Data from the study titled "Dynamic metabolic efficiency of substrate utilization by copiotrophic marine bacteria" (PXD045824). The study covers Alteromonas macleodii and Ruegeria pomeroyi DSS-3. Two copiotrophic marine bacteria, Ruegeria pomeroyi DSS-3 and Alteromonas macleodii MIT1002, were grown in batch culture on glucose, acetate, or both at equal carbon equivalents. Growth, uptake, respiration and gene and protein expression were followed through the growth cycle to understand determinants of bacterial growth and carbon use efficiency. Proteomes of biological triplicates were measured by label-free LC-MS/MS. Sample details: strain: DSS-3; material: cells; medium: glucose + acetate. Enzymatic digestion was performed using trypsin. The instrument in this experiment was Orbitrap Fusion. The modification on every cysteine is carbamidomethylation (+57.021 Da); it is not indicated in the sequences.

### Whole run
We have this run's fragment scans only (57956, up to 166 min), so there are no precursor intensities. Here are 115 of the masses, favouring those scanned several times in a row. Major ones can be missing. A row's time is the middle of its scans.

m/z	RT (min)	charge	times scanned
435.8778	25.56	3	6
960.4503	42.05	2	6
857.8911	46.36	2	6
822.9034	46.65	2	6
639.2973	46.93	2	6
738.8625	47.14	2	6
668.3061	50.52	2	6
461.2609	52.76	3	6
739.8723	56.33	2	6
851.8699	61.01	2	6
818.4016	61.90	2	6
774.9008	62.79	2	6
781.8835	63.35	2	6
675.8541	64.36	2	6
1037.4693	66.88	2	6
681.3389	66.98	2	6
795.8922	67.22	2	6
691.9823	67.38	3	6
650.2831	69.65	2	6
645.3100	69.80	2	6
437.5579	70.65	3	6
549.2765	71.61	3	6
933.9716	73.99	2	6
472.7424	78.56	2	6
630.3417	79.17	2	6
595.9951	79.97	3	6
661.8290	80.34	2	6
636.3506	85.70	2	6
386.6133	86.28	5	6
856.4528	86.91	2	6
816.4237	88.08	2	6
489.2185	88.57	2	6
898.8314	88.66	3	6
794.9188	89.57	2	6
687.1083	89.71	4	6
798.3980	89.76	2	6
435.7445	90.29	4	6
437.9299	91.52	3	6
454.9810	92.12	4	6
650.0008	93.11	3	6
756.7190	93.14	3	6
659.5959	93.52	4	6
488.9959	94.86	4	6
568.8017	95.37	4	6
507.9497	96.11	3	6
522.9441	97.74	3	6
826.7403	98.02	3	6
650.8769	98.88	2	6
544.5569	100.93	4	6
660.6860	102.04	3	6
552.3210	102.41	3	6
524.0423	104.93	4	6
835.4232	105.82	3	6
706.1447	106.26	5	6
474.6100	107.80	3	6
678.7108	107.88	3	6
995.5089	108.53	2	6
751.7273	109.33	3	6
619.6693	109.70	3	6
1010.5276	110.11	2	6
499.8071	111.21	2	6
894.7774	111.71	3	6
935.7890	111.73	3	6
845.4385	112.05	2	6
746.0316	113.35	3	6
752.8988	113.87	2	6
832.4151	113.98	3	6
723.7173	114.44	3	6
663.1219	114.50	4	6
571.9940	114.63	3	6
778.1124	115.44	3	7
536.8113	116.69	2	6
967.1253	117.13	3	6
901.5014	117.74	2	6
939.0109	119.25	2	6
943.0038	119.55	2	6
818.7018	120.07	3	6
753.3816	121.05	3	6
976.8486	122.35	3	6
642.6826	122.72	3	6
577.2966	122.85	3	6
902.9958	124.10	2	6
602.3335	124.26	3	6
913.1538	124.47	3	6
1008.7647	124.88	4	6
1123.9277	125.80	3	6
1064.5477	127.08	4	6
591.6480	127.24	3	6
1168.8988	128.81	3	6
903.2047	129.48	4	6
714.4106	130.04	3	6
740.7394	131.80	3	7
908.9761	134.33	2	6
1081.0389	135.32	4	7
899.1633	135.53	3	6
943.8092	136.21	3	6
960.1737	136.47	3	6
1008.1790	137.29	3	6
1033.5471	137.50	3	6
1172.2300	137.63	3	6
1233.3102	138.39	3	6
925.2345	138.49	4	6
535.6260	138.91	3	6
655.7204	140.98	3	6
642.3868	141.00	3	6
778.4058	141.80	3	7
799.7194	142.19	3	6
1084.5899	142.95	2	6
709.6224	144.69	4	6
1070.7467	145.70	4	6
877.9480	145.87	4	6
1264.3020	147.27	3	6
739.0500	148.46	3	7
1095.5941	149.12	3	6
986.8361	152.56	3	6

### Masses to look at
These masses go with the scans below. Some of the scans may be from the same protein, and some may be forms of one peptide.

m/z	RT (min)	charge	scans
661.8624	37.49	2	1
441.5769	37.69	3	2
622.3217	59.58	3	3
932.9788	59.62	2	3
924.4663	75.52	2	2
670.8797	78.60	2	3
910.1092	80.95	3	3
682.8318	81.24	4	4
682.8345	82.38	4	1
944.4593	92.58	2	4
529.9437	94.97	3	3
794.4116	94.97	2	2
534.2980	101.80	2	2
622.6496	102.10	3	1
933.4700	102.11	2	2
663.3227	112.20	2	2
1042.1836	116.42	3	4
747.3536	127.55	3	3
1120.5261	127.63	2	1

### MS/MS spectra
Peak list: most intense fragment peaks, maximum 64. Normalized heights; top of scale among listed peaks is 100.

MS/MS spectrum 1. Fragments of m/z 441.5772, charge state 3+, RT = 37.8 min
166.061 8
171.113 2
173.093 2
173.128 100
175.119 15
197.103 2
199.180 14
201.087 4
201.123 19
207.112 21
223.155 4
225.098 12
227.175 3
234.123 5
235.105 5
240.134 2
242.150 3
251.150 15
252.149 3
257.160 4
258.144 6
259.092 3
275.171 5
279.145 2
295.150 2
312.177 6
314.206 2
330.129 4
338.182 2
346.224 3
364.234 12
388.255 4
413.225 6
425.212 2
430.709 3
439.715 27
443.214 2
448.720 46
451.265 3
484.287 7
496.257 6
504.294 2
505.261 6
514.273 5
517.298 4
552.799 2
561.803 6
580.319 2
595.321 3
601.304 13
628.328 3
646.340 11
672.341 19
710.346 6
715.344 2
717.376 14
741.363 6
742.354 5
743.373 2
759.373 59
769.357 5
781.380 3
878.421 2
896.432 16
Plausible peptides: {"SLIIHSASTTHR": "99%"}
Source protein: O-acetylhomoserine aminocarboxypropyltransferase (SPO1431, Q5LTI3)
Fragment annotation: a2 at 173.128; y1 at 175.119; internal HS-CO at 197.103; internal LI-CO at 199.180; b2 at 201.123; internal IH-CO at 223.155; internal HS at 225.098; internal LI at 227.175; internal IH at 251.150; y2-NH3 at 295.150; y2 at 312.177; b3 at 314.206; internal IHS at 338.182; internal IIH at 364.234; y3 at 413.225; y8-H2O++ at 439.715; y8++ at 448.720; internal IIHS at 451.265; y4-H2O at 496.257; y9++ at 505.261; y4 at 514.273; y10-H2O++ at 552.799; y10++ at 561.803; y5 at 601.304; y6 at 672.341; y7-H2O at 741.363; y7 at 759.373; y8-H2O at 878.421; y8 at 896.432
Probably mixed in: YAEELQK, charge 2, m/z 440.72; its peaks: y2 at 275.171; y3 at 388.255; y4 at 517.298; y5 at 646.340; y6 at 717.376

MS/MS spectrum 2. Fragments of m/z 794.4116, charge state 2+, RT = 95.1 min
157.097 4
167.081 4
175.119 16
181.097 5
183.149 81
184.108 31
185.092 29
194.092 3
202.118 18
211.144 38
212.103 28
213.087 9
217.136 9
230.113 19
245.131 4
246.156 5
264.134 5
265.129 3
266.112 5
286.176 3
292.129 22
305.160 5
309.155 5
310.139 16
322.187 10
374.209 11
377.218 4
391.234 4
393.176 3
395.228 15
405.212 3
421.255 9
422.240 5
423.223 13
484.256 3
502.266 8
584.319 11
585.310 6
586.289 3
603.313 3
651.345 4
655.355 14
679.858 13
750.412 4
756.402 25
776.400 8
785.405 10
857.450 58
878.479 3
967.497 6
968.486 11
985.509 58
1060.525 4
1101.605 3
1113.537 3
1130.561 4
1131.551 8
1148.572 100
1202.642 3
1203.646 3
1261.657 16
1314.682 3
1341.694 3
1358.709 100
Plausible peptides: {"QTPIYQTTAYVFR": "99%"}
Source protein: O-acetylhomoserine aminocarboxypropyltransferase (SPO1431, Q5LTI3)
Fragment annotation: y1 at 175.119; internal PI-CO at 183.149; a2 at 202.118; internal PI at 211.144; b2-H2O at 212.103; b2-NH3 at 213.087; b2 at 230.113; internal YQ-CO at 264.134; internal YQ at 292.129; y2-NH3 at 305.160; b3-H2O at 309.155; b3-NH3 at 310.139; y2 at 322.187; internal PIY at 374.209; internal YQT at 393.176; internal IYQ at 405.212; y3 at 421.255; b4-H2O at 422.240; b4-NH3 at 423.223; y8-H2O++ at 484.256; internal PIYQ at 502.266; y4 at 584.319; b5-NH3 at 586.289; b5 at 603.313; y5 at 655.355; y11++ at 679.858; y6 at 756.402; precursor-H2O++ at 785.405; y7 at 857.450; y8-H2O at 967.497; y8-NH3 at 968.486; y8 at 985.509; y9-H2O at 1130.561; y9-NH3 at 1131.551; y9 at 1148.572; y10 at 1261.657; y11 at 1358.709

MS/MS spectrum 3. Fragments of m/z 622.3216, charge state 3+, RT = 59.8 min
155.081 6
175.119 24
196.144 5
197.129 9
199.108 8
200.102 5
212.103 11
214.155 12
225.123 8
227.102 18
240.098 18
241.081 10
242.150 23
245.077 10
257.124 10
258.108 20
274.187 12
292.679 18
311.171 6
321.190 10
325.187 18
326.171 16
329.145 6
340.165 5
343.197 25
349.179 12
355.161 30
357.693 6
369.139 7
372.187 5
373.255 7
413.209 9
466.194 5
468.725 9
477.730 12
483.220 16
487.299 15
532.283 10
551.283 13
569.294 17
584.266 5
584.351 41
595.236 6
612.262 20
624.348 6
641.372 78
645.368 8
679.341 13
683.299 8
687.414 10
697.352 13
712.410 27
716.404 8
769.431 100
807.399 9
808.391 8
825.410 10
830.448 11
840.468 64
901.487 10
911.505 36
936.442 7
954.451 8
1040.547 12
Plausible peptides: {"QLTPEQQEAAGAGPNVVR": "99%"}
Source protein: O-acetylhomoserine aminocarboxypropyltransferase (SPO1431, Q5LTI3)
Fragment annotation: internal GP at 155.081; y1 at 175.119; internal TP at 199.108; internal AAG at 200.102; internal PN at 212.103; a2 at 214.155; b2-NH3 at 225.123; internal PE at 227.102; internal EQ-H2O at 240.098; b2 at 242.150; internal QQ at 257.124; internal EQ at 258.108; y2 at 274.187; y5++ at 292.679; internal PNV at 311.171; y6++ at 321.190; b3-H2O at 325.187; b3-NH3 at 326.171; internal QEA at 329.145; b3 at 343.197; internal PEQ at 355.161; y3 at 373.255; internal PEQQ at 483.220; y4 at 487.299; b5-H2O at 551.283; b5 at 569.294; y5 at 584.351; internal PEQQE at 612.262; y6-NH3 at 624.348; y6 at 641.372; b6-H2O at 679.341; internal PEQQEA at 683.299; b6 at 697.352; y7 at 712.410; y8 at 769.431; b7-H2O at 807.399; b7 at 825.410; y9 at 840.468; y10 at 911.505; b8-H2O at 936.442; b8 at 954.451; y11 at 1040.547
Probably mixed in: EDVANALTQQR, charge 2, m/z 622.82; its peaks: b2 at 245.077; y4 at 532.283; y5 at 645.368; y6 at 716.404; y7 at 830.448; y8 at 901.487

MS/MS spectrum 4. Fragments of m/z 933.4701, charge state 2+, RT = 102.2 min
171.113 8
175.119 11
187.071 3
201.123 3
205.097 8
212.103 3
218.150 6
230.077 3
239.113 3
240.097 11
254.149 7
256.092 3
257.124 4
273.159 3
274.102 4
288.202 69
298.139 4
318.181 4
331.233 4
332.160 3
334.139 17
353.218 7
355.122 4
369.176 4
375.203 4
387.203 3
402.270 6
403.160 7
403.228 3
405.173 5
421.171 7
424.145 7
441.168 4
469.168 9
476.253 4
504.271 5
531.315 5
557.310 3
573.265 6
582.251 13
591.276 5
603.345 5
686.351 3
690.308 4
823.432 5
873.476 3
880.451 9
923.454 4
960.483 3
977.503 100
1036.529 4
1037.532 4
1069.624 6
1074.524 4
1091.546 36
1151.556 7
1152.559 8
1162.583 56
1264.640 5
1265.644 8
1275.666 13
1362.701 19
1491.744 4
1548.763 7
Plausible peptides: {"AVFGESIANPGGYVTDIR": "99%"}
Source protein: O-acetylhomoserine aminocarboxypropyltransferase (SPO1431, Q5LTI3)
Fragment annotation: b2 at 171.113; y1 at 175.119; internal GE at 187.071; internal SI at 201.123; internal FG at 205.097; internal NP at 212.103; internal GES-H2O at 256.092; internal GES at 274.102; y2 at 288.202; b3 at 318.181; internal FGE at 334.139; b4 at 375.203; y3 at 403.228; internal FGES at 421.171; b6-H2O at 573.265; b6 at 591.276; y5 at 603.345; b7-H2O at 686.351; y7 at 823.432; y8 at 880.451; y9-NH3 at 960.483; y9 at 977.503; y10-NH3 at 1074.524; y10 at 1091.546; y11 at 1162.583; y12 at 1275.666; y13 at 1362.701; y14 at 1491.744; y15 at 1548.763
Probably mixed in: QQDNLLDYDQVEALAK, charge 2, m/z 931.96; its peaks: y2 at 218.150; b2 at 257.124; y3 at 331.233; y4 at 402.270; y5 at 531.315; y9 at 1036.529; y10 at 1151.556; y11 at 1264.640

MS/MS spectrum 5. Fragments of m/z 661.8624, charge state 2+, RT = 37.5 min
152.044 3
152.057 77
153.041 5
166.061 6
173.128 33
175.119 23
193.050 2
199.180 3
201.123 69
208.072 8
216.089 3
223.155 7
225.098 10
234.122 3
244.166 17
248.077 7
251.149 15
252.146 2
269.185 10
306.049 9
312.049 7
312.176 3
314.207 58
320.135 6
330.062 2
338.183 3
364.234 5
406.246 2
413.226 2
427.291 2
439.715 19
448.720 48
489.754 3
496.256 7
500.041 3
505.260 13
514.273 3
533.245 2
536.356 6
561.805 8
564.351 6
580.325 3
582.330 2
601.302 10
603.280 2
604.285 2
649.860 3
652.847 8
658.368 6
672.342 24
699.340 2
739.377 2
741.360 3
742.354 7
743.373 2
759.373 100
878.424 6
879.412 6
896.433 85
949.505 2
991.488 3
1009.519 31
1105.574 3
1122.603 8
Same neutral mass as scan 1, at another charge and at about the same time. Recurring here: scan 1's y4, y5, y6, y7, y8, y8++, y9++ and y10++.
Plausible peptides: {"SLIIHSASTTHR": "99%"}
Source protein: O-acetylhomoserine aminocarboxypropyltransferase (SPO1431, Q5LTI3)
Fragment annotation: a2 at 173.128; y1 at 175.119; b2 at 201.123; internal IH-CO at 223.155; internal HS at 225.098; internal IH at 251.149; y2 at 312.176; b3 at 314.207; internal IHS at 338.183; internal IIH at 364.234; y3 at 413.226; b4 at 427.291; y8-H2O++ at 439.715; y8++ at 448.720; y9++ at 505.260; y4 at 514.273; a5 at 536.356; y10++ at 561.805; b5 at 564.351; y5 at 601.302; y6 at 672.342; y7-H2O at 741.360; y7-NH3 at 742.354; y7 at 759.373; y8-H2O at 878.424; y8-NH3 at 879.412; y8 at 896.433; y9 at 1009.519; y10-NH3 at 1105.574; y10 at 1122.603

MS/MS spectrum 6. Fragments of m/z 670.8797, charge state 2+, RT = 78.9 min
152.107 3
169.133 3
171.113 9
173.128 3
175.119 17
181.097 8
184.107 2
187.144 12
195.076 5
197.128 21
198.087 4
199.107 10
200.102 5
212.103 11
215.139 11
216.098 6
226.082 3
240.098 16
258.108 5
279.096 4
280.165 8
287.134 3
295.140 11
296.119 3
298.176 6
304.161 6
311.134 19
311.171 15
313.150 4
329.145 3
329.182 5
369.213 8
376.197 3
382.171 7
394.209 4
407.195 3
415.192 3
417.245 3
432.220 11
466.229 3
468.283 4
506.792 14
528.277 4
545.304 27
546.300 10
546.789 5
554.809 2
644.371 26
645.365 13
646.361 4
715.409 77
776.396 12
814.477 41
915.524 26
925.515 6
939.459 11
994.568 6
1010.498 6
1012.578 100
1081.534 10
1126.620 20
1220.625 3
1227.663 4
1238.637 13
Plausible peptides: {"LTNPTVAVLQER": "99%"}
Source protein: O-acetylhomoserine aminocarboxypropyltransferase (SPO1431, Q5LTI3)
Fragment annotation: internal VA at 171.113; y1 at 175.119; internal PT-H2O at 181.097; internal NP-CO at 184.107; a2 at 187.144; b2-H2O at 197.128; internal TN-H2O at 198.087; internal PT at 199.107; internal NP at 212.103; b2 at 215.139; internal TN at 216.098; internal PTV-H2O at 280.165; y2-NH3 at 287.134; internal TNP-H2O at 295.140; internal PTV at 298.176; y2 at 304.161; b3-H2O at 311.171; internal TNP at 313.150; b3 at 329.182; internal PTVA at 369.213; y3-NH3 at 415.192; y3 at 432.220; internal PTVAV at 468.283; y9++ at 506.792; y4-NH3 at 528.277; y4 at 545.304; y10-H2O++ at 554.809; y5 at 644.371; y6 at 715.409; y7 at 814.477; y8 at 915.524; y9-H2O at 994.568; y9 at 1012.578; y10 at 1126.620; y11 at 1227.663
Probably mixed in: EQAAYMVELER, charge 2, m/z 669.82; its peaks: b2 at 258.108; b3 at 329.145; y3 at 417.245; y6 at 776.396; y7 at 939.459; y8 at 1010.498; y9 at 1081.534

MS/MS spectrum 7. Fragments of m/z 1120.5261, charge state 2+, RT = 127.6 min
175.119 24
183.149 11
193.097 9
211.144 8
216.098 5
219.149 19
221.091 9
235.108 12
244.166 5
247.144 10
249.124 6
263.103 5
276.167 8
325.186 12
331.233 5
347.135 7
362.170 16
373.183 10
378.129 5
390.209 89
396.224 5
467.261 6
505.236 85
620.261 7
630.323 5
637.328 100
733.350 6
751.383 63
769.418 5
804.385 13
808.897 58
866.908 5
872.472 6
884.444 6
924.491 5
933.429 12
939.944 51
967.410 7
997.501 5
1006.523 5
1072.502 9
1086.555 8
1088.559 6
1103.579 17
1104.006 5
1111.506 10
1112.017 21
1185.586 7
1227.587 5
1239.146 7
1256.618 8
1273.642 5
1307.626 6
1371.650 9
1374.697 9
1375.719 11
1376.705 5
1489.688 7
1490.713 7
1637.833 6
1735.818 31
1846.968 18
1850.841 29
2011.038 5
Plausible peptides: {"FVDFDDLDALREAIDDNTR": "99%"}
Source protein: O-acetylhomoserine aminocarboxypropyltransferase (SPO1431, Q5LTI3)
Fragment annotation: y1 at 175.119; internal NT at 216.098; a2 at 219.149; internal DF-CO at 235.108; b2 at 247.144; internal DF at 263.103; y2 at 276.167; b3 at 362.170; y3-NH3 at 373.183; internal DFD at 378.129; y3 at 390.209; y4 at 505.236; y5 at 620.261; y11++ at 637.328; y6 at 733.350; y13++ at 751.383; y7 at 804.385; y14++ at 808.897; y8 at 933.429; y16++ at 939.944; b8 at 967.410; y9-NH3 at 1072.502; precursor-NH3++ at 1112.017; y10-NH3 at 1185.586; y11-NH3 at 1256.618; y11 at 1273.642; b11 at 1307.626; y12-NH3 at 1371.650; b13-H2O at 1489.688; b15 at 1735.818; b16 at 1850.841

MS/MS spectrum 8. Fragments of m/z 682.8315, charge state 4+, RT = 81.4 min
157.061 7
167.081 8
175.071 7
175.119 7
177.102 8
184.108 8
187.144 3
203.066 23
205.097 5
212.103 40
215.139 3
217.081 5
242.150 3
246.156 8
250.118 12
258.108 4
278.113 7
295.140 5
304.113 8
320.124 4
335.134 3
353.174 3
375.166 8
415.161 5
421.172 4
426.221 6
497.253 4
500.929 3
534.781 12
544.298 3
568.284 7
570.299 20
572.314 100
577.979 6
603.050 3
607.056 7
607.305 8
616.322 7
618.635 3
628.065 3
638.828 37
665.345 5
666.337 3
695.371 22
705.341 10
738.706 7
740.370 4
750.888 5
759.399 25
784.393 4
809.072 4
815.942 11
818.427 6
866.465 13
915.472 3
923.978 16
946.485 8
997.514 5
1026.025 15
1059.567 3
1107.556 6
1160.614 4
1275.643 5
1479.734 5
Plausible peptides: {"SDTPNYGFDTLQIHAGARPDPATGAR": "99%"}
Source protein: O-acetylhomoserine aminocarboxypropyltransferase (SPO1431, Q5LTI3)
Fragment annotation: a2 at 175.071; y1 at 175.119; internal GF-CO at 177.102; internal PN-CO at 184.108; internal TL-CO at 187.144; b2 at 203.066; internal GF at 205.097; internal PN at 212.103; internal TL at 215.139; internal DT at 217.081; internal LQ at 242.150; y2 at 246.156; internal NY-CO at 250.118; internal NY at 278.113; b3 at 304.113; internal GFD at 320.124; internal NYG at 335.134; internal PNY at 375.166; internal GFDT at 421.172; y13+++ at 426.221; y11++ at 534.781; y16+++ at 544.298; y12++ at 570.299; y6 at 572.314; y17+++ at 577.979; y23++++ at 607.056; y23++++ isotope at 607.305; y18+++ at 616.322; y13++ at 638.828; y19+++ at 665.345; y14++ at 695.371; y21+++ at 738.706; y15-NH3++ at 750.888; y15++ at 759.399; y8 at 784.393; y23+++ at 809.072; y16++ at 815.942; y17++ at 866.465; y18-NH3++ at 915.472; y18++ at 923.978; y19++ at 997.514; y20++ at 1026.025; y21++ at 1107.556

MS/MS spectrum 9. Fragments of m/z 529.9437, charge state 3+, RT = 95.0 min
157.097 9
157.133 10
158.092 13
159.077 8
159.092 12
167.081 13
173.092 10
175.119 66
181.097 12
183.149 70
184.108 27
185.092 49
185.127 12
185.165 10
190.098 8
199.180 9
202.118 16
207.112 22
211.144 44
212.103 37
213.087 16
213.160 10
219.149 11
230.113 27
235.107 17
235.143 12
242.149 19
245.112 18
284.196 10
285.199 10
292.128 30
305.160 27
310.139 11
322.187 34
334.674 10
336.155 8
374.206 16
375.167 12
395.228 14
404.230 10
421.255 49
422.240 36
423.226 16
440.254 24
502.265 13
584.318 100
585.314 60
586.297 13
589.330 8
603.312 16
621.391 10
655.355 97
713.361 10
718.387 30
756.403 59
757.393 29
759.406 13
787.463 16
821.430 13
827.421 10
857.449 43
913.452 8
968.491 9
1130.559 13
The same neutral mass as scan 2, in a different charge state and at about the same time. Recurring here: that scan's b5, y1, y2, y3, y4, y5, y6 and y7.
Plausible peptides: {"QTPIYQTTAYVFR": "99%"}
Source protein: O-acetylhomoserine aminocarboxypropyltransferase (SPO1431, Q5LTI3)
Fragment annotation: y1-NH3 at 158.092; internal TA at 173.092; y1 at 175.119; internal PI-CO at 183.149; a2 at 202.118; internal AY-CO at 207.112; internal PI at 211.144; b2-H2O at 212.103; b2-NH3 at 213.087; b2 at 230.113; internal AY at 235.107; internal YQ at 292.128; y2-NH3 at 305.160; b3-NH3 at 310.139; y2 at 322.187; internal TAY at 336.155; internal PIY at 374.206; y3-NH3 at 404.230; y3 at 421.255; b4-H2O at 422.240; b4-NH3 at 423.226; b4 at 440.254; internal PIYQ at 502.265; y4 at 584.318; b5 at 603.312; y5 at 655.355; b6-H2O at 713.361; y6 at 756.403; y7 at 857.449; y8-NH3 at 968.491; y9-H2O at 1130.559

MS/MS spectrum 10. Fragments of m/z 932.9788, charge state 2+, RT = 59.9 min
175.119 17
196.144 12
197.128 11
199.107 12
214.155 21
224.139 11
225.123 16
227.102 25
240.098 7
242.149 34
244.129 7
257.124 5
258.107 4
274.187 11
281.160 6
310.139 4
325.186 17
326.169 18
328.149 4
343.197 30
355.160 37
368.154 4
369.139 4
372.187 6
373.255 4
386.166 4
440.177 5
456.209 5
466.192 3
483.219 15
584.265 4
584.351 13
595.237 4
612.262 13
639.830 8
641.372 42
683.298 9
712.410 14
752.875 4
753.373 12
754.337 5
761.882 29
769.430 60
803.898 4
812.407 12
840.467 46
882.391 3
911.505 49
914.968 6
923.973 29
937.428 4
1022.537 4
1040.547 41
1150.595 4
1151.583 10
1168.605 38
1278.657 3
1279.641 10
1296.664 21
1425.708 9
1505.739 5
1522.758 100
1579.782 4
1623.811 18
Same neutral mass as scan 3, at another charge and at about the same time. Shared peaks include that scan's y3, y5, y6, y7, y8, y9, y10 and y11.
Plausible peptides: {"QLTPEQQEAAGAGPNVVR": "99%"}
Source protein: O-acetylhomoserine aminocarboxypropyltransferase (SPO1431, Q5LTI3)
Fragment annotation: y1 at 175.119; internal TP at 199.107; a2 at 214.155; b2-H2O at 224.139; b2-NH3 at 225.123; internal PE at 227.102; internal EQ-H2O at 240.098; b2 at 242.149; internal QQ at 257.124; internal EQ at 258.107; y2 at 274.187; internal TPE-H2O at 310.139; b3-H2O at 325.186; b3-NH3 at 326.169; internal TPE at 328.149; b3 at 343.197; internal PEQ at 355.160; internal EQQ-H2O at 368.154; y3 at 373.255; internal EQQ at 386.166; internal TPEQ at 456.209; internal PEQQ at 483.219; y5 at 584.351; internal PEQQE at 612.262; y13-H2O++ at 639.830; y6 at 641.372; internal PEQQEA at 683.298; y7 at 712.410; y15-H2O++ at 752.875; y15-NH3++ at 753.373; y15++ at 761.882; y8 at 769.430; y16-NH3++ at 803.898; y16++ at 812.407; y9 at 840.467; y10 at 911.505; precursor-H2O++ at 923.973; b8-NH3 at 937.428; y11-H2O at 1022.537; y11 at 1040.547; y12-H2O at 1150.595; y12-NH3 at 1151.583; y12 at 1168.605; y13-H2O at 1278.657; y13-NH3 at 1279.641; y13 at 1296.664; y14 at 1425.708; y15-NH3 at 1505.739; y15 at 1522.758; y16 at 1623.811

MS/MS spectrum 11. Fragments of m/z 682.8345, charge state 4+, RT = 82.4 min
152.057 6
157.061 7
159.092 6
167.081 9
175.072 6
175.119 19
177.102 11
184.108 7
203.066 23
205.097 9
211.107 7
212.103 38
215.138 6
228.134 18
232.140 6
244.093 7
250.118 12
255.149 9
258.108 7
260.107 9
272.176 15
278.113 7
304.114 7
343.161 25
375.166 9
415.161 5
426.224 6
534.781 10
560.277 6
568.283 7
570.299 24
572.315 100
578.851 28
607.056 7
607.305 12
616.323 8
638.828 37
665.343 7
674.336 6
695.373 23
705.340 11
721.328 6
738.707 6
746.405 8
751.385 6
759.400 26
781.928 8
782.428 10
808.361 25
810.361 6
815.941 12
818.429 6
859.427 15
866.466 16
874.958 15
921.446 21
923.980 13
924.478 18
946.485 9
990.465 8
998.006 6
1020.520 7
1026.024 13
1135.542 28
Same precursor as scan 8. The peaks in common include that scan's y16++, y17++, y18++, y18+++, y19+++, y20++, y21+++ and y23++++.
Plausible peptides: {"SDTPNYGFDTLQIHAGARPDPATGAR": "99%"}
Source protein: O-acetylhomoserine aminocarboxypropyltransferase (SPO1431, Q5LTI3)
Fragment annotation: a2 at 175.072; y1 at 175.119; internal GF-CO at 177.102; internal PN-CO at 184.108; b2 at 203.066; internal GF at 205.097; internal PN at 212.103; internal TL at 215.138; internal NY-CO at 250.118; internal NY at 278.113; b3 at 304.114; internal PNY at 375.166; y13+++ at 426.224; y11++ at 534.781; y12++ at 570.299; y6 at 572.315; y23++++ at 607.056; y23++++ isotope at 607.305; y18+++ at 616.323; y13++ at 638.828; y19+++ at 665.343; y14++ at 695.373; y21+++ at 738.707; y15++ at 759.400; y16++ at 815.941; y17++ at 866.466; y18++ at 923.980; y18++ isotope at 924.478; y20++ at 1026.024
Probably mixed in: VQDVLSQMTEGR, charge 2, m/z 681.84; its peaks: b2 at 228.134; y2 at 232.140; b3 at 343.161; y6 at 721.328; y7 at 808.361; y8 at 921.446; y9 at 1020.520; y10 at 1135.542

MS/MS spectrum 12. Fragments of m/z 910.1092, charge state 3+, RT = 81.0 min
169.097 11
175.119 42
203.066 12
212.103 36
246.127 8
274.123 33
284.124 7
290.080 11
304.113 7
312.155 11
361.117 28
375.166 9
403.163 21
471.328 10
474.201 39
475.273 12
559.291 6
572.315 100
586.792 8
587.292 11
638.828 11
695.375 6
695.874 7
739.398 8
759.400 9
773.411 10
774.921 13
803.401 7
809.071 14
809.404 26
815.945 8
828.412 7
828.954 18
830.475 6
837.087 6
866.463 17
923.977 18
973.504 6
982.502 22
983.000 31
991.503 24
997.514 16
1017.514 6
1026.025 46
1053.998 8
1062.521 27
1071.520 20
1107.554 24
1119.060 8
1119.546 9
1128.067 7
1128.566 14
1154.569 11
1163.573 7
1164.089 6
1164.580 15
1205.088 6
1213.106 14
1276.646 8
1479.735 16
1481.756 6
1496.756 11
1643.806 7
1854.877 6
The same neutral mass as scan 11, at another charge. The peaks in common include that scan's y6, y13++, y14++, y15++, y16++, y17++, y18++ and y20++.
Plausible peptides: {"SDTPNYGFDTLQIHAGARPDPATGAR": "99%"}
Source protein: O-acetylhomoserine aminocarboxypropyltransferase (SPO1431, Q5LTI3)
Fragment annotation: y1 at 175.119; b2 at 203.066; internal DPA at 284.124; b3 at 304.113; internal PNY at 375.166; y6 at 572.315; y13++ at 638.828; y14++ at 695.375; y14++ isotope at 695.874; y15++ at 759.400; y23+++ at 809.071; y23+++ isotope at 809.404; y16++ at 815.945; y17++ at 866.463; y18++ at 923.977; y19++ at 997.514; y20-NH3++ at 1017.514; y20++ at 1026.025; y21++ at 1107.554; y22++ at 1164.580; y23++ at 1213.106; y13 at 1276.646

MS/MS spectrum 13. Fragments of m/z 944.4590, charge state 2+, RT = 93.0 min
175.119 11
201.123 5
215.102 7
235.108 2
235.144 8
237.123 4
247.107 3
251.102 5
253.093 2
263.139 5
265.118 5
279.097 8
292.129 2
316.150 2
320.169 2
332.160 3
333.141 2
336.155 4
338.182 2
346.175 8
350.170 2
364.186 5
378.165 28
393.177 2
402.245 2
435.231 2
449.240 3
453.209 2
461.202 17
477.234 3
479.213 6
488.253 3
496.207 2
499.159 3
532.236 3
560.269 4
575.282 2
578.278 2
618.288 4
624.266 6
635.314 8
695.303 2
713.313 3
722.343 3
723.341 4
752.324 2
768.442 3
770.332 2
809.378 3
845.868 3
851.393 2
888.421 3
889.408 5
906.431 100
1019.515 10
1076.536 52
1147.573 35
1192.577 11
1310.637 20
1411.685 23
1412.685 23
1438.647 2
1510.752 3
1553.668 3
Plausible peptides: {"VDYVTYAGLPSSPYAER": "99%"}
Source protein: O-acetylhomoserine aminocarboxypropyltransferase (SPO1431, Q5LTI3)
Fragment annotation: y1 at 175.119; internal VT at 201.123; b2 at 215.102; internal YA at 235.108; internal YV-CO at 235.144; internal TY-CO at 237.123; internal TY-H2O at 247.107; internal DY-CO at 251.102; internal YV at 263.139; internal TY at 265.118; internal DY at 279.097; internal YAG at 292.129; internal PYA at 332.160; internal TYA at 336.155; internal YVT-H2O at 346.175; a3 at 350.170; internal YVT at 364.186; b3 at 378.165; internal TYAG at 393.177; a4 at 449.240; internal PYAE at 461.202; b4 at 477.234; internal DYVT at 479.213; internal PSSPY at 532.236; b5-H2O at 560.269; b5 at 578.278; y5-NH3 at 618.288; y5 at 635.314; y6 at 722.343; b6-H2O at 723.341; y7 at 809.378; b8-H2O at 851.393; y8-H2O at 888.421; y8-NH3 at 889.408; y8 at 906.431; y9 at 1019.515; y10 at 1076.536; y11 at 1147.573; y12 at 1310.637; y13 at 1411.685; y13 isotope at 1412.685; y14 at 1510.752

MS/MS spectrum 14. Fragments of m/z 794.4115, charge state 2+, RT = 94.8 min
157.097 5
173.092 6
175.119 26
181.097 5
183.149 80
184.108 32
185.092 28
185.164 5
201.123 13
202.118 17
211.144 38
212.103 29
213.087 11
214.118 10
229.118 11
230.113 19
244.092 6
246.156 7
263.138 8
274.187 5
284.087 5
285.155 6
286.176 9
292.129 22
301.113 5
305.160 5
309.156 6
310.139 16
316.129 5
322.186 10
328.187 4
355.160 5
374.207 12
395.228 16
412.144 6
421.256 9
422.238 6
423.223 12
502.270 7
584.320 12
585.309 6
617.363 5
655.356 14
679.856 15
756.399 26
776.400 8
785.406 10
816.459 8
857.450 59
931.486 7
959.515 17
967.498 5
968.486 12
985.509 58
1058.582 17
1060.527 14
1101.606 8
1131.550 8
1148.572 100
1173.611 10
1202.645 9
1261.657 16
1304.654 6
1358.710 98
The same precursor as scan 2 and at about the same time. Shared peaks include that scan's y5, y6, y7, y8, y9, y10, y11 and y11++.
Plausible peptides: {"QTPIYQTTAYVFR": "99%"}
Source protein: O-acetylhomoserine aminocarboxypropyltransferase (SPO1431, Q5LTI3)
Fragment annotation: internal TA at 173.092; y1 at 175.119; internal PI-CO at 183.149; a2 at 202.118; internal PI at 211.144; b2-H2O at 212.103; b2-NH3 at 213.087; b2 at 230.113; internal YV at 263.138; internal YQ at 292.129; y2-NH3 at 305.160; b3-H2O at 309.156; b3-NH3 at 310.139; y2 at 322.186; internal PIY at 374.207; y3 at 421.256; b4-H2O at 422.238; b4-NH3 at 423.223; y4 at 584.320; y5 at 655.356; y11++ at 679.856; y6 at 756.399; precursor-H2O++ at 785.406; y7 at 857.450; y8-H2O at 967.498; y8-NH3 at 968.486; y8 at 985.509; y9-NH3 at 1131.550; y9 at 1148.572; y10 at 1261.657; y11 at 1358.710

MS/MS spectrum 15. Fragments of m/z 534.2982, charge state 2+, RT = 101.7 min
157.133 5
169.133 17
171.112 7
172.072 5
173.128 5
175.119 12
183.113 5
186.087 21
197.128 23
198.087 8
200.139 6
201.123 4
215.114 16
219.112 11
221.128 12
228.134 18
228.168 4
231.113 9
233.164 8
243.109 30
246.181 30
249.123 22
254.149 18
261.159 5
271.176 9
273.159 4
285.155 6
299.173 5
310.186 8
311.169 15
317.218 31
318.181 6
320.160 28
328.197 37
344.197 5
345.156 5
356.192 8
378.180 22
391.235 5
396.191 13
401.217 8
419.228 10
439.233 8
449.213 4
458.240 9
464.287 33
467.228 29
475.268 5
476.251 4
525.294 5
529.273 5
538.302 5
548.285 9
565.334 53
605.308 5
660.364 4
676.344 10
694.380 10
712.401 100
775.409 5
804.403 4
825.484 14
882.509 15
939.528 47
Plausible peptides: {"GAGGLFTFAVK": "99%"}
Source protein: O-acetylhomoserine aminocarboxypropyltransferase (SPO1431, Q5LTI3)
Fragment annotation: internal GL at 171.112; b3 at 186.087; a4 at 215.114; internal FA at 219.112; internal FT-CO at 221.128; internal GGL at 228.134; y2-H2O at 228.168; internal FT-H2O at 231.113; internal LF-CO at 233.164; b4 at 243.109; y2 at 246.181; internal FT at 249.123; internal LF at 261.159; internal AGGL at 299.173; y3 at 317.218; internal GLF at 318.181; internal TFA at 320.160; a5 at 328.197; b5 at 356.192; internal FTF-H2O at 378.180; internal FTF at 396.191; internal GLFT at 419.228; y4 at 464.287; internal FTFA at 467.228; precursor-H2O++ at 525.294; y5 at 565.334; y6 at 712.401; b9-H2O at 804.403; y7 at 825.484; y8 at 882.509; y9 at 939.528

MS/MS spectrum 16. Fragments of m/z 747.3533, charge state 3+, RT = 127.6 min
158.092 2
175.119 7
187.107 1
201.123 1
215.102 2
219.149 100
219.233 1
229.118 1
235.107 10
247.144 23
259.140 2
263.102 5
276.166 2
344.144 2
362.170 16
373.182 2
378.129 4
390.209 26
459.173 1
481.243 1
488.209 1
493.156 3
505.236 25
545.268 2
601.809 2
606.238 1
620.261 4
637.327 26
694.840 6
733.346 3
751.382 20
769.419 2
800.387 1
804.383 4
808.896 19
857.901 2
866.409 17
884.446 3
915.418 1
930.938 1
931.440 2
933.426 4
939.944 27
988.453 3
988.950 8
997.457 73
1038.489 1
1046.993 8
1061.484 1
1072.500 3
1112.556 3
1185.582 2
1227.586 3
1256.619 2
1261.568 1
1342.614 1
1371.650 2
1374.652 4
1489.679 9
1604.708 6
The same neutral mass as scan 7, at another charge and at about the same time. Recurring here: scan 7's y5, y6, y7, y8, y11++, y13++, y14++ and y16++.
Plausible peptides: {"FVDFDDLDALREAIDDNTR": "99%"}
Source protein: O-acetylhomoserine aminocarboxypropyltransferase (SPO1431, Q5LTI3)
Fragment annotation: y1-NH3 at 158.092; y1 at 175.119; internal VD-CO at 187.107; internal DL-CO at 201.123; internal VD at 215.102; a2 at 219.149; internal DL at 229.118; internal DF-CO at 235.107; b2 at 247.144; y2-NH3 at 259.140; internal DF at 263.102; y2 at 276.166; internal DDL at 344.144; b3 at 362.170; y3-NH3 at 373.182; internal DFD at 378.129; y3 at 390.209; internal DDLD at 459.173; y4-NH3 at 488.209; internal DFDD at 493.156; y4 at 505.236; y9++ at 545.268; y10++ at 601.809; y5 at 620.261; y11++ at 637.327; y12++ at 694.840; y6 at 733.346; y13++ at 751.382; y14-NH3++ at 800.387; y7 at 804.383; y14++ at 808.896; y15-NH3++ at 857.901; y15++ at 866.409; y8-H2O at 915.418; y16-H2O++ at 930.938; y16-H2O++ isotope at 931.440; y8 at 933.426; y16++ at 939.944; y17-H2O++ at 988.453; y17-NH3++ at 988.950; y17++ at 997.457; y18++ at 1046.993; y9-NH3 at 1072.500; y10-NH3 at 1185.582; y11-NH3 at 1256.619; y12-NH3 at 1371.650

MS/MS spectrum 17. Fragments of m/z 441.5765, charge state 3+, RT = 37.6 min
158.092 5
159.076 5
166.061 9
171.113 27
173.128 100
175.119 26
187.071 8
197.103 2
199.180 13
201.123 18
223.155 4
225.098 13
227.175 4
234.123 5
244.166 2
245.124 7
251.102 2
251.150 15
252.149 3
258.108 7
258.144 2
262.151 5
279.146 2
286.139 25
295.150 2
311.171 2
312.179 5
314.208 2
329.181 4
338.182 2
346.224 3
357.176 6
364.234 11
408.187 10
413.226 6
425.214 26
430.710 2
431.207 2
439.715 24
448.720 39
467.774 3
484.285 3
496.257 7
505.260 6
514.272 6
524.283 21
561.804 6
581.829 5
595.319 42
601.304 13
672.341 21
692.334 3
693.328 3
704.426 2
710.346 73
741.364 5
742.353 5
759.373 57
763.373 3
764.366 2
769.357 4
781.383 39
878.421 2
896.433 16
The same precursor as scan 1 and at about the same time. Shared peaks include that scan's y4, y5, y6, y7, y8, y8++, y9++ and y10++.
Plausible peptides: {"SLIIHSASTTHR": "99%"}
Source protein: O-acetylhomoserine aminocarboxypropyltransferase (SPO1431, Q5LTI3)
Fragment annotation: y1-NH3 at 158.092; internal SA at 159.076; a2 at 173.128; y1 at 175.119; internal HS-CO at 197.103; internal LI-CO at 199.180; b2 at 201.123; internal IH-CO at 223.155; internal HS at 225.098; internal LI at 227.175; internal IH at 251.150; y2-NH3 at 295.150; y2 at 312.179; b3 at 314.208; internal IHS at 338.182; internal IIH at 364.234; y3 at 413.226; y8-H2O++ at 439.715; y8++ at 448.720; y4-H2O at 496.257; y9++ at 505.260; y4 at 514.272; y10++ at 561.804; y5 at 601.304; y6 at 672.341; y7-H2O at 741.364; y7-NH3 at 742.353; y7 at 759.373; y8-H2O at 878.421; y8 at 896.433

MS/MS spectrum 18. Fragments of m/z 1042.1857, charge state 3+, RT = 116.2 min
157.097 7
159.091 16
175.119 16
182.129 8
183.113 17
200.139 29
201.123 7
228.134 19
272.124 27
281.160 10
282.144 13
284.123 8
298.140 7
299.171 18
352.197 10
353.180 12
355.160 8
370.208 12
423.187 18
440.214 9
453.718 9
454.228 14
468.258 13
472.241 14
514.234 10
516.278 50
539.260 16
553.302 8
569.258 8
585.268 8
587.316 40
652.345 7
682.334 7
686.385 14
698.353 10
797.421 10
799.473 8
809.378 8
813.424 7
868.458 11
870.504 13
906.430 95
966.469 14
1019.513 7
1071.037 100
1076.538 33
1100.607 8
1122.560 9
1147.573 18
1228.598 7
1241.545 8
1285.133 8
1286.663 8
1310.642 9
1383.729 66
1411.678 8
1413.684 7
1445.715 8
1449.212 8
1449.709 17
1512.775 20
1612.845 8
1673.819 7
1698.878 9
Against scan 13, this peptide measures about 1236.63 Da heavier. Recurring here: scan 13's y1, y7, y8, y9, y10, y11, y12 and y13.
Plausible peptides: {"QVAAWLEADPRVDYVTYAGLPSSPYAER": "99%"}
Source protein: O-acetylhomoserine aminocarboxypropyltransferase (SPO1431, Q5LTI3)
Fragment annotation: immonium W at 159.091; y1 at 175.119; internal VT-H2O at 183.113; a2 at 200.139; internal VT at 201.123; b2 at 228.134; internal PSS at 272.124; b3-H2O at 281.160; b3-NH3 at 282.144; internal ADP at 284.123; b3 at 299.171; b4-H2O at 352.197; b4-NH3 at 353.180; b4 at 370.208; y8++ at 453.718; internal DPRV at 468.258; b5-NH3 at 539.260; b6-NH3 at 652.345; y7 at 809.378; y8 at 906.430; b9-H2O at 966.469; y9 at 1019.513; y19++ at 1071.037; y10 at 1076.538; y11 at 1147.573; y22++ at 1228.598; y23++ at 1285.133; y12 at 1310.642; y13 at 1411.678; y25++ at 1413.684; y26++ at 1449.212; y26++ isotope at 1449.709; y15 at 1673.819

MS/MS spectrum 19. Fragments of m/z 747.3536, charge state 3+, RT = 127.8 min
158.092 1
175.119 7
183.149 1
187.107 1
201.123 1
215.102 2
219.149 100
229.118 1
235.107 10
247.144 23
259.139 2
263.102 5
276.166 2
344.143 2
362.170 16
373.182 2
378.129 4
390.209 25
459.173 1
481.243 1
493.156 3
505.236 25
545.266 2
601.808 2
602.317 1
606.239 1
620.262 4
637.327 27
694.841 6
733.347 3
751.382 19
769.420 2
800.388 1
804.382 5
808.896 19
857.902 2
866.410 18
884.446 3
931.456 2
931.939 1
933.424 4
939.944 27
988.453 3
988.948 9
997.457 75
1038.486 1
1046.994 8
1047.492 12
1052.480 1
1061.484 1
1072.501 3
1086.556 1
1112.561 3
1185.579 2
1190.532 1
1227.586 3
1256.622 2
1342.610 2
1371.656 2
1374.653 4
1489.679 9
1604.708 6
Same precursor as scan 16 and at about the same time. The peaks in common include that scan's y11++, y12++, y13++, y14++, y15++, y16++, y17++ and y18++.
Plausible peptides: {"FVDFDDLDALREAIDDNTR": "99%"}
Source protein: O-acetylhomoserine aminocarboxypropyltransferase (SPO1431, Q5LTI3)
Fragment annotation: y1-NH3 at 158.092; y1 at 175.119; internal VD-CO at 187.107; internal DL-CO at 201.123; internal VD at 215.102; a2 at 219.149; internal DL at 229.118; internal DF-CO at 235.107; b2 at 247.144; y2-NH3 at 259.139; internal DF at 263.102; y2 at 276.166; internal DDL at 344.143; b3 at 362.170; y3-NH3 at 373.182; internal DFD at 378.129; y3 at 390.209; internal DDLD at 459.173; internal DFDD at 493.156; y4 at 505.236; y9++ at 545.266; y10++ at 601.808; y5 at 620.262; y11++ at 637.327; y12++ at 694.841; y6 at 733.347; y13++ at 751.382; y14-NH3++ at 800.388; y7 at 804.382; y14++ at 808.896; y15-NH3++ at 857.902; y15++ at 866.410; y8 at 933.424; y16++ at 939.944; y17-H2O++ at 988.453; y17-NH3++ at 988.948; y17++ at 997.457; y18-NH3++ at 1038.486; y18++ at 1046.994; y18++ isotope at 1047.492; y9-NH3 at 1072.501; y10-NH3 at 1185.579; y11-NH3 at 1256.622; y12-NH3 at 1371.656

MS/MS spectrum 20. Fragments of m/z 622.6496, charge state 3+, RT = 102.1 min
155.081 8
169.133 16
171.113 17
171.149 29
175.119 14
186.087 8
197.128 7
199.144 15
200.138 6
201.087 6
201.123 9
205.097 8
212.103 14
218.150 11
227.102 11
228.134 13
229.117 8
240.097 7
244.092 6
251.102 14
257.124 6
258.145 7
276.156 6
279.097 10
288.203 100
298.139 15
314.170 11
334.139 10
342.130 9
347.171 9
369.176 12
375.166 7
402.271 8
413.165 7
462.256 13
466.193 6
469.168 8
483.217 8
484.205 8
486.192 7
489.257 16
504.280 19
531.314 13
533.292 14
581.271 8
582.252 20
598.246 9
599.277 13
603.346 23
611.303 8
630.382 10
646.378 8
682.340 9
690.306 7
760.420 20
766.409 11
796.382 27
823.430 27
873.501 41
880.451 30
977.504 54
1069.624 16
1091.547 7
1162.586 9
The same neutral mass as scan 4, at another charge and at about the same time. The peaks in common include scan 4's y1, y2, y5, y7, y8, y9, y10 and y11.
Plausible peptides: {"AVFGESIANPGGYVTDIR": "99%"}
Source protein: O-acetylhomoserine aminocarboxypropyltransferase (SPO1431, Q5LTI3)
Fragment annotation: b2 at 171.113; y1 at 175.119; internal PGG at 212.103; y2 at 288.203; internal FGE at 334.139; internal PGGY at 375.166; y9++ at 489.257; y4 at 504.280; y5 at 603.346; y6 at 766.409; y7 at 823.430; y8 at 880.451; y9 at 977.504; y10 at 1091.547; y11 at 1162.586
Probably mixed in: VVDPEAANPVLNLASVEK, charge 3, m/z 622.34; its peaks: b2 at 199.144; y2 at 276.156; b3 at 314.170; y4 at 462.256; y5 at 533.292; b6 at 611.303; y6 at 646.378; b7 at 682.340; y7 at 760.420; b8 at 796.382; y8 at 873.501; y10 at 1069.624

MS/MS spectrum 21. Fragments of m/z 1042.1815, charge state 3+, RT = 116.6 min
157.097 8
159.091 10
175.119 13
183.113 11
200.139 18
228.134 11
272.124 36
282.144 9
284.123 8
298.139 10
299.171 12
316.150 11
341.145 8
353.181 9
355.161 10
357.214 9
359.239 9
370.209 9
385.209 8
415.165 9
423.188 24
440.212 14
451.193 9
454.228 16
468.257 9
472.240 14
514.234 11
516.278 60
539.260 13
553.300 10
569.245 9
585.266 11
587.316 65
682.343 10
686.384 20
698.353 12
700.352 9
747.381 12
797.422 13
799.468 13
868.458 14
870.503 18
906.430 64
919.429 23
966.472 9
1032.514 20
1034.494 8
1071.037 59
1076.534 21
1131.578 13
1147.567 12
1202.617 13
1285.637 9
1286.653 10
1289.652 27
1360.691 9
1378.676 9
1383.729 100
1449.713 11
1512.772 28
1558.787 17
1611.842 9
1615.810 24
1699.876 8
Same precursor as scan 18 and at about the same time. Recurring here: scan 18's b2, b3, b4, y1, y8, y10, y11 and y19++.
Plausible peptides: {"QVAAWLEADPRVDYVTYAGLPSSPYAER": "90%"}
Source protein: O-acetylhomoserine aminocarboxypropyltransferase (SPO1431, Q5LTI3)
Fragment annotation: immonium W at 159.091; y1 at 175.119; a2 at 200.139; b2 at 228.134; internal PSS at 272.124; b3-NH3 at 282.144; internal ADP at 284.123; b3 at 299.171; b4-NH3 at 353.181; b4 at 370.209; internal LPSS at 385.209; internal DPRV at 468.257; b5-NH3 at 539.260; y8 at 906.430; b9-H2O at 966.472; y19++ at 1071.037; y10 at 1076.534; y11 at 1147.567; b24-NH3++ at 1285.637

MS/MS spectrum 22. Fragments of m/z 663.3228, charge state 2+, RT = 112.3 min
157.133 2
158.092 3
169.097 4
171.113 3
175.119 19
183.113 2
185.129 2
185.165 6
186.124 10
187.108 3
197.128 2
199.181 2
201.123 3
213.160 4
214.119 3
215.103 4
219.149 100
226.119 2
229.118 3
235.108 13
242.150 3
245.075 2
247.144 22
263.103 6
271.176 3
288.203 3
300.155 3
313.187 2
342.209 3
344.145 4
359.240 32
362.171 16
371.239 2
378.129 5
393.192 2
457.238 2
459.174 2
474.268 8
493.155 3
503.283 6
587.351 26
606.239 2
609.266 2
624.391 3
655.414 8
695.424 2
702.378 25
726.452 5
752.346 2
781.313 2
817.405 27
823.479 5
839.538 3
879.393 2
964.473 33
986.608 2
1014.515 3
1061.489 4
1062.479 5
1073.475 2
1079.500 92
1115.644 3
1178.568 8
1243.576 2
Against scan 7, this peptide measures about 914.41 Da lighter. The peaks in common include that scan's b2, b3 and y1. Shifted by that mass: that scan's y11 to 359.240 (y3 here).
Plausible peptides: {"FVDFDDLDALR": "99%"}
Source protein: O-acetylhomoserine aminocarboxypropyltransferase (SPO1431, Q5LTI3)
Fragment annotation: internal AL-CO at 157.133; y1-NH3 at 158.092; y1 at 175.119; internal AL at 185.129; internal VD-CO at 187.108; internal DL-CO at 201.123; internal VD at 215.103; a2 at 219.149; internal DL at 229.118; internal DF-CO at 235.108; b2 at 247.144; internal DF at 263.103; y2-NH3 at 271.176; y2 at 288.203; internal LDA at 300.155; y3-NH3 at 342.209; internal DDL at 344.145; y3 at 359.240; b3 at 362.171; internal DFD at 378.129; y4-NH3 at 457.238; internal DDLD at 459.174; y4 at 474.268; internal DFDD at 493.155; y5 at 587.351; y6 at 702.378; y7 at 817.405; y8 at 964.473; y9-H2O at 1061.489; y9-NH3 at 1062.479; y9 at 1079.500; y10 at 1178.568

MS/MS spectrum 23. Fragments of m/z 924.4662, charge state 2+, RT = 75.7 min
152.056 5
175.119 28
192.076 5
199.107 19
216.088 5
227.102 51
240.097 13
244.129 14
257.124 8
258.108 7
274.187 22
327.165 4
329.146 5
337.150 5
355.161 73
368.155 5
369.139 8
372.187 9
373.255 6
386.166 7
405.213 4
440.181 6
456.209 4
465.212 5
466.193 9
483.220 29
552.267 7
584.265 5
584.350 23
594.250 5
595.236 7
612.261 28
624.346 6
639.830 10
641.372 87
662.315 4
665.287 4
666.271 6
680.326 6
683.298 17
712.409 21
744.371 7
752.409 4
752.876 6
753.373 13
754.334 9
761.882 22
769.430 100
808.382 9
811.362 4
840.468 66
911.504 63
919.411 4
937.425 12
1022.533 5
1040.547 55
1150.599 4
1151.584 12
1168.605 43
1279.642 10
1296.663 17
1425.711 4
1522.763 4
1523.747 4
Compared with scan 3, the neutral mass is about 17.03 Da lighter. The peaks in common include scan 3's y3, y5, y6, y7, y8, y9, y10 and y11. Shifted by that mass: scan 3's b5 to 552.267, b6 to 680.326, b7 to 808.382, b8 to 937.425.
Plausible peptides: {"[Gln->pyro-Glu]-QLTPEQQEAAGAGPNVVR": "99%"}
Source protein: O-acetylhomoserine aminocarboxypropyltransferase (SPO1431, Q5LTI3)
Fragment annotation: y1 at 175.119; internal TP at 199.107; internal PE at 227.102; internal EQ-H2O at 240.097; internal QQ at 257.124; internal EQ at 258.108; y2 at 274.187; internal QEA at 329.146; internal PEQ-H2O at 337.150; internal PEQ at 355.161; internal EQQ-H2O at 368.155; y3 at 373.255; internal EQQ at 386.166; b4-H2O at 405.213; internal TPEQ at 456.209; internal PEQQ at 483.220; b5 at 552.267; y5 at 584.350; internal PEQQE at 612.261; y6-NH3 at 624.346; y13-H2O++ at 639.830; y6 at 641.372; b6-H2O at 662.315; b6 at 680.326; internal PEQQEA at 683.298; y7 at 712.409; y8-NH3 at 752.409; y15-H2O++ at 752.876; y15-NH3++ at 753.373; y15++ at 761.882; y8 at 769.430; b7 at 808.382; y9 at 840.468; y10 at 911.504; b8-H2O at 919.411; b8 at 937.425; y11-H2O at 1022.533; y11 at 1040.547; y12-H2O at 1150.599; y12-NH3 at 1151.584; y12 at 1168.605; y13-NH3 at 1279.642; y13 at 1296.663; y14 at 1425.711; y15 at 1522.763

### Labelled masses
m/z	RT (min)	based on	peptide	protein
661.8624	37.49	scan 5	SLIIHSASTTHR	O-acetylhomoserine aminocarboxypropyltransferase (Q5LTI3)
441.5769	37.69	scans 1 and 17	SLIIHSASTTHR	O-acetylhomoserine aminocarboxypropyltransferase (Q5LTI3)
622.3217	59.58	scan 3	QLTPEQQEAAGAGPNVVR	O-acetylhomoserine aminocarboxypropyltransferase (Q5LTI3)
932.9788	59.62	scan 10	QLTPEQQEAAGAGPNVVR	O-acetylhomoserine aminocarboxypropyltransferase (Q5LTI3)
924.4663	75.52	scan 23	[Gln->pyro-Glu]-QLTPEQQEAAGAGPNVVR	O-acetylhomoserine aminocarboxypropyltransferase (Q5LTI3)
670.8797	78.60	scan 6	LTNPTVAVLQER	O-acetylhomoserine aminocarboxypropyltransferase (Q5LTI3)
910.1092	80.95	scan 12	SDTPNYGFDTLQIHAGARPDPATGAR	O-acetylhomoserine aminocarboxypropyltransferase (Q5LTI3)
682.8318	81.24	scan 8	SDTPNYGFDTLQIHAGARPDPATGAR	O-acetylhomoserine aminocarboxypropyltransferase (Q5LTI3)
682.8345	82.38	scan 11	SDTPNYGFDTLQIHAGARPDPATGAR	O-acetylhomoserine aminocarboxypropyltransferase (Q5LTI3)
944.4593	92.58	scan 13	VDYVTYAGLPSSPYAER	O-acetylhomoserine aminocarboxypropyltransferase (Q5LTI3)
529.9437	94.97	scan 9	QTPIYQTTAYVFR	O-acetylhomoserine aminocarboxypropyltransferase (Q5LTI3)
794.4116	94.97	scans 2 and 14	QTPIYQTTAYVFR	O-acetylhomoserine aminocarboxypropyltransferase (Q5LTI3)
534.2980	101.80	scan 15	GAGGLFTFAVK	O-acetylhomoserine aminocarboxypropyltransferase (Q5LTI3)
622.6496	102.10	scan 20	AVFGESIANPGGYVTDIR	O-acetylhomoserine aminocarboxypropyltransferase (Q5LTI3)
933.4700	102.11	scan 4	AVFGESIANPGGYVTDIR	O-acetylhomoserine aminocarboxypropyltransferase (Q5LTI3)
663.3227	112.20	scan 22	FVDFDDLDALR	O-acetylhomoserine aminocarboxypropyltransferase (Q5LTI3)
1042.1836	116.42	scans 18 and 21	QVAAWLEADPRVDYVTYAGLPSSPYAER	O-acetylhomoserine aminocarboxypropyltransferase (Q5LTI3)
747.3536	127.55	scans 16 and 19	FVDFDDLDALREAIDDNTR	O-acetylhomoserine aminocarboxypropyltransferase (Q5LTI3)
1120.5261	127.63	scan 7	FVDFDDLDALREAIDDNTR	O-acetylhomoserine aminocarboxypropyltransferase (Q5LTI3)

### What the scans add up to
- Scans 1, 2, 3, 4, 5, 6, 7, 8, 9, 10, 11, 12, 13, 14, 15, 16, 17, 18, 19, 20, 21, 22 and 23: 11 peptides of O-acetylhomoserine aminocarboxypropyltransferase (SPO1431, Q5LTI3). These scans cover residues 2-40, 61-72, 133-169, 305-332, 340-350 and 377-406 of its 430 residues.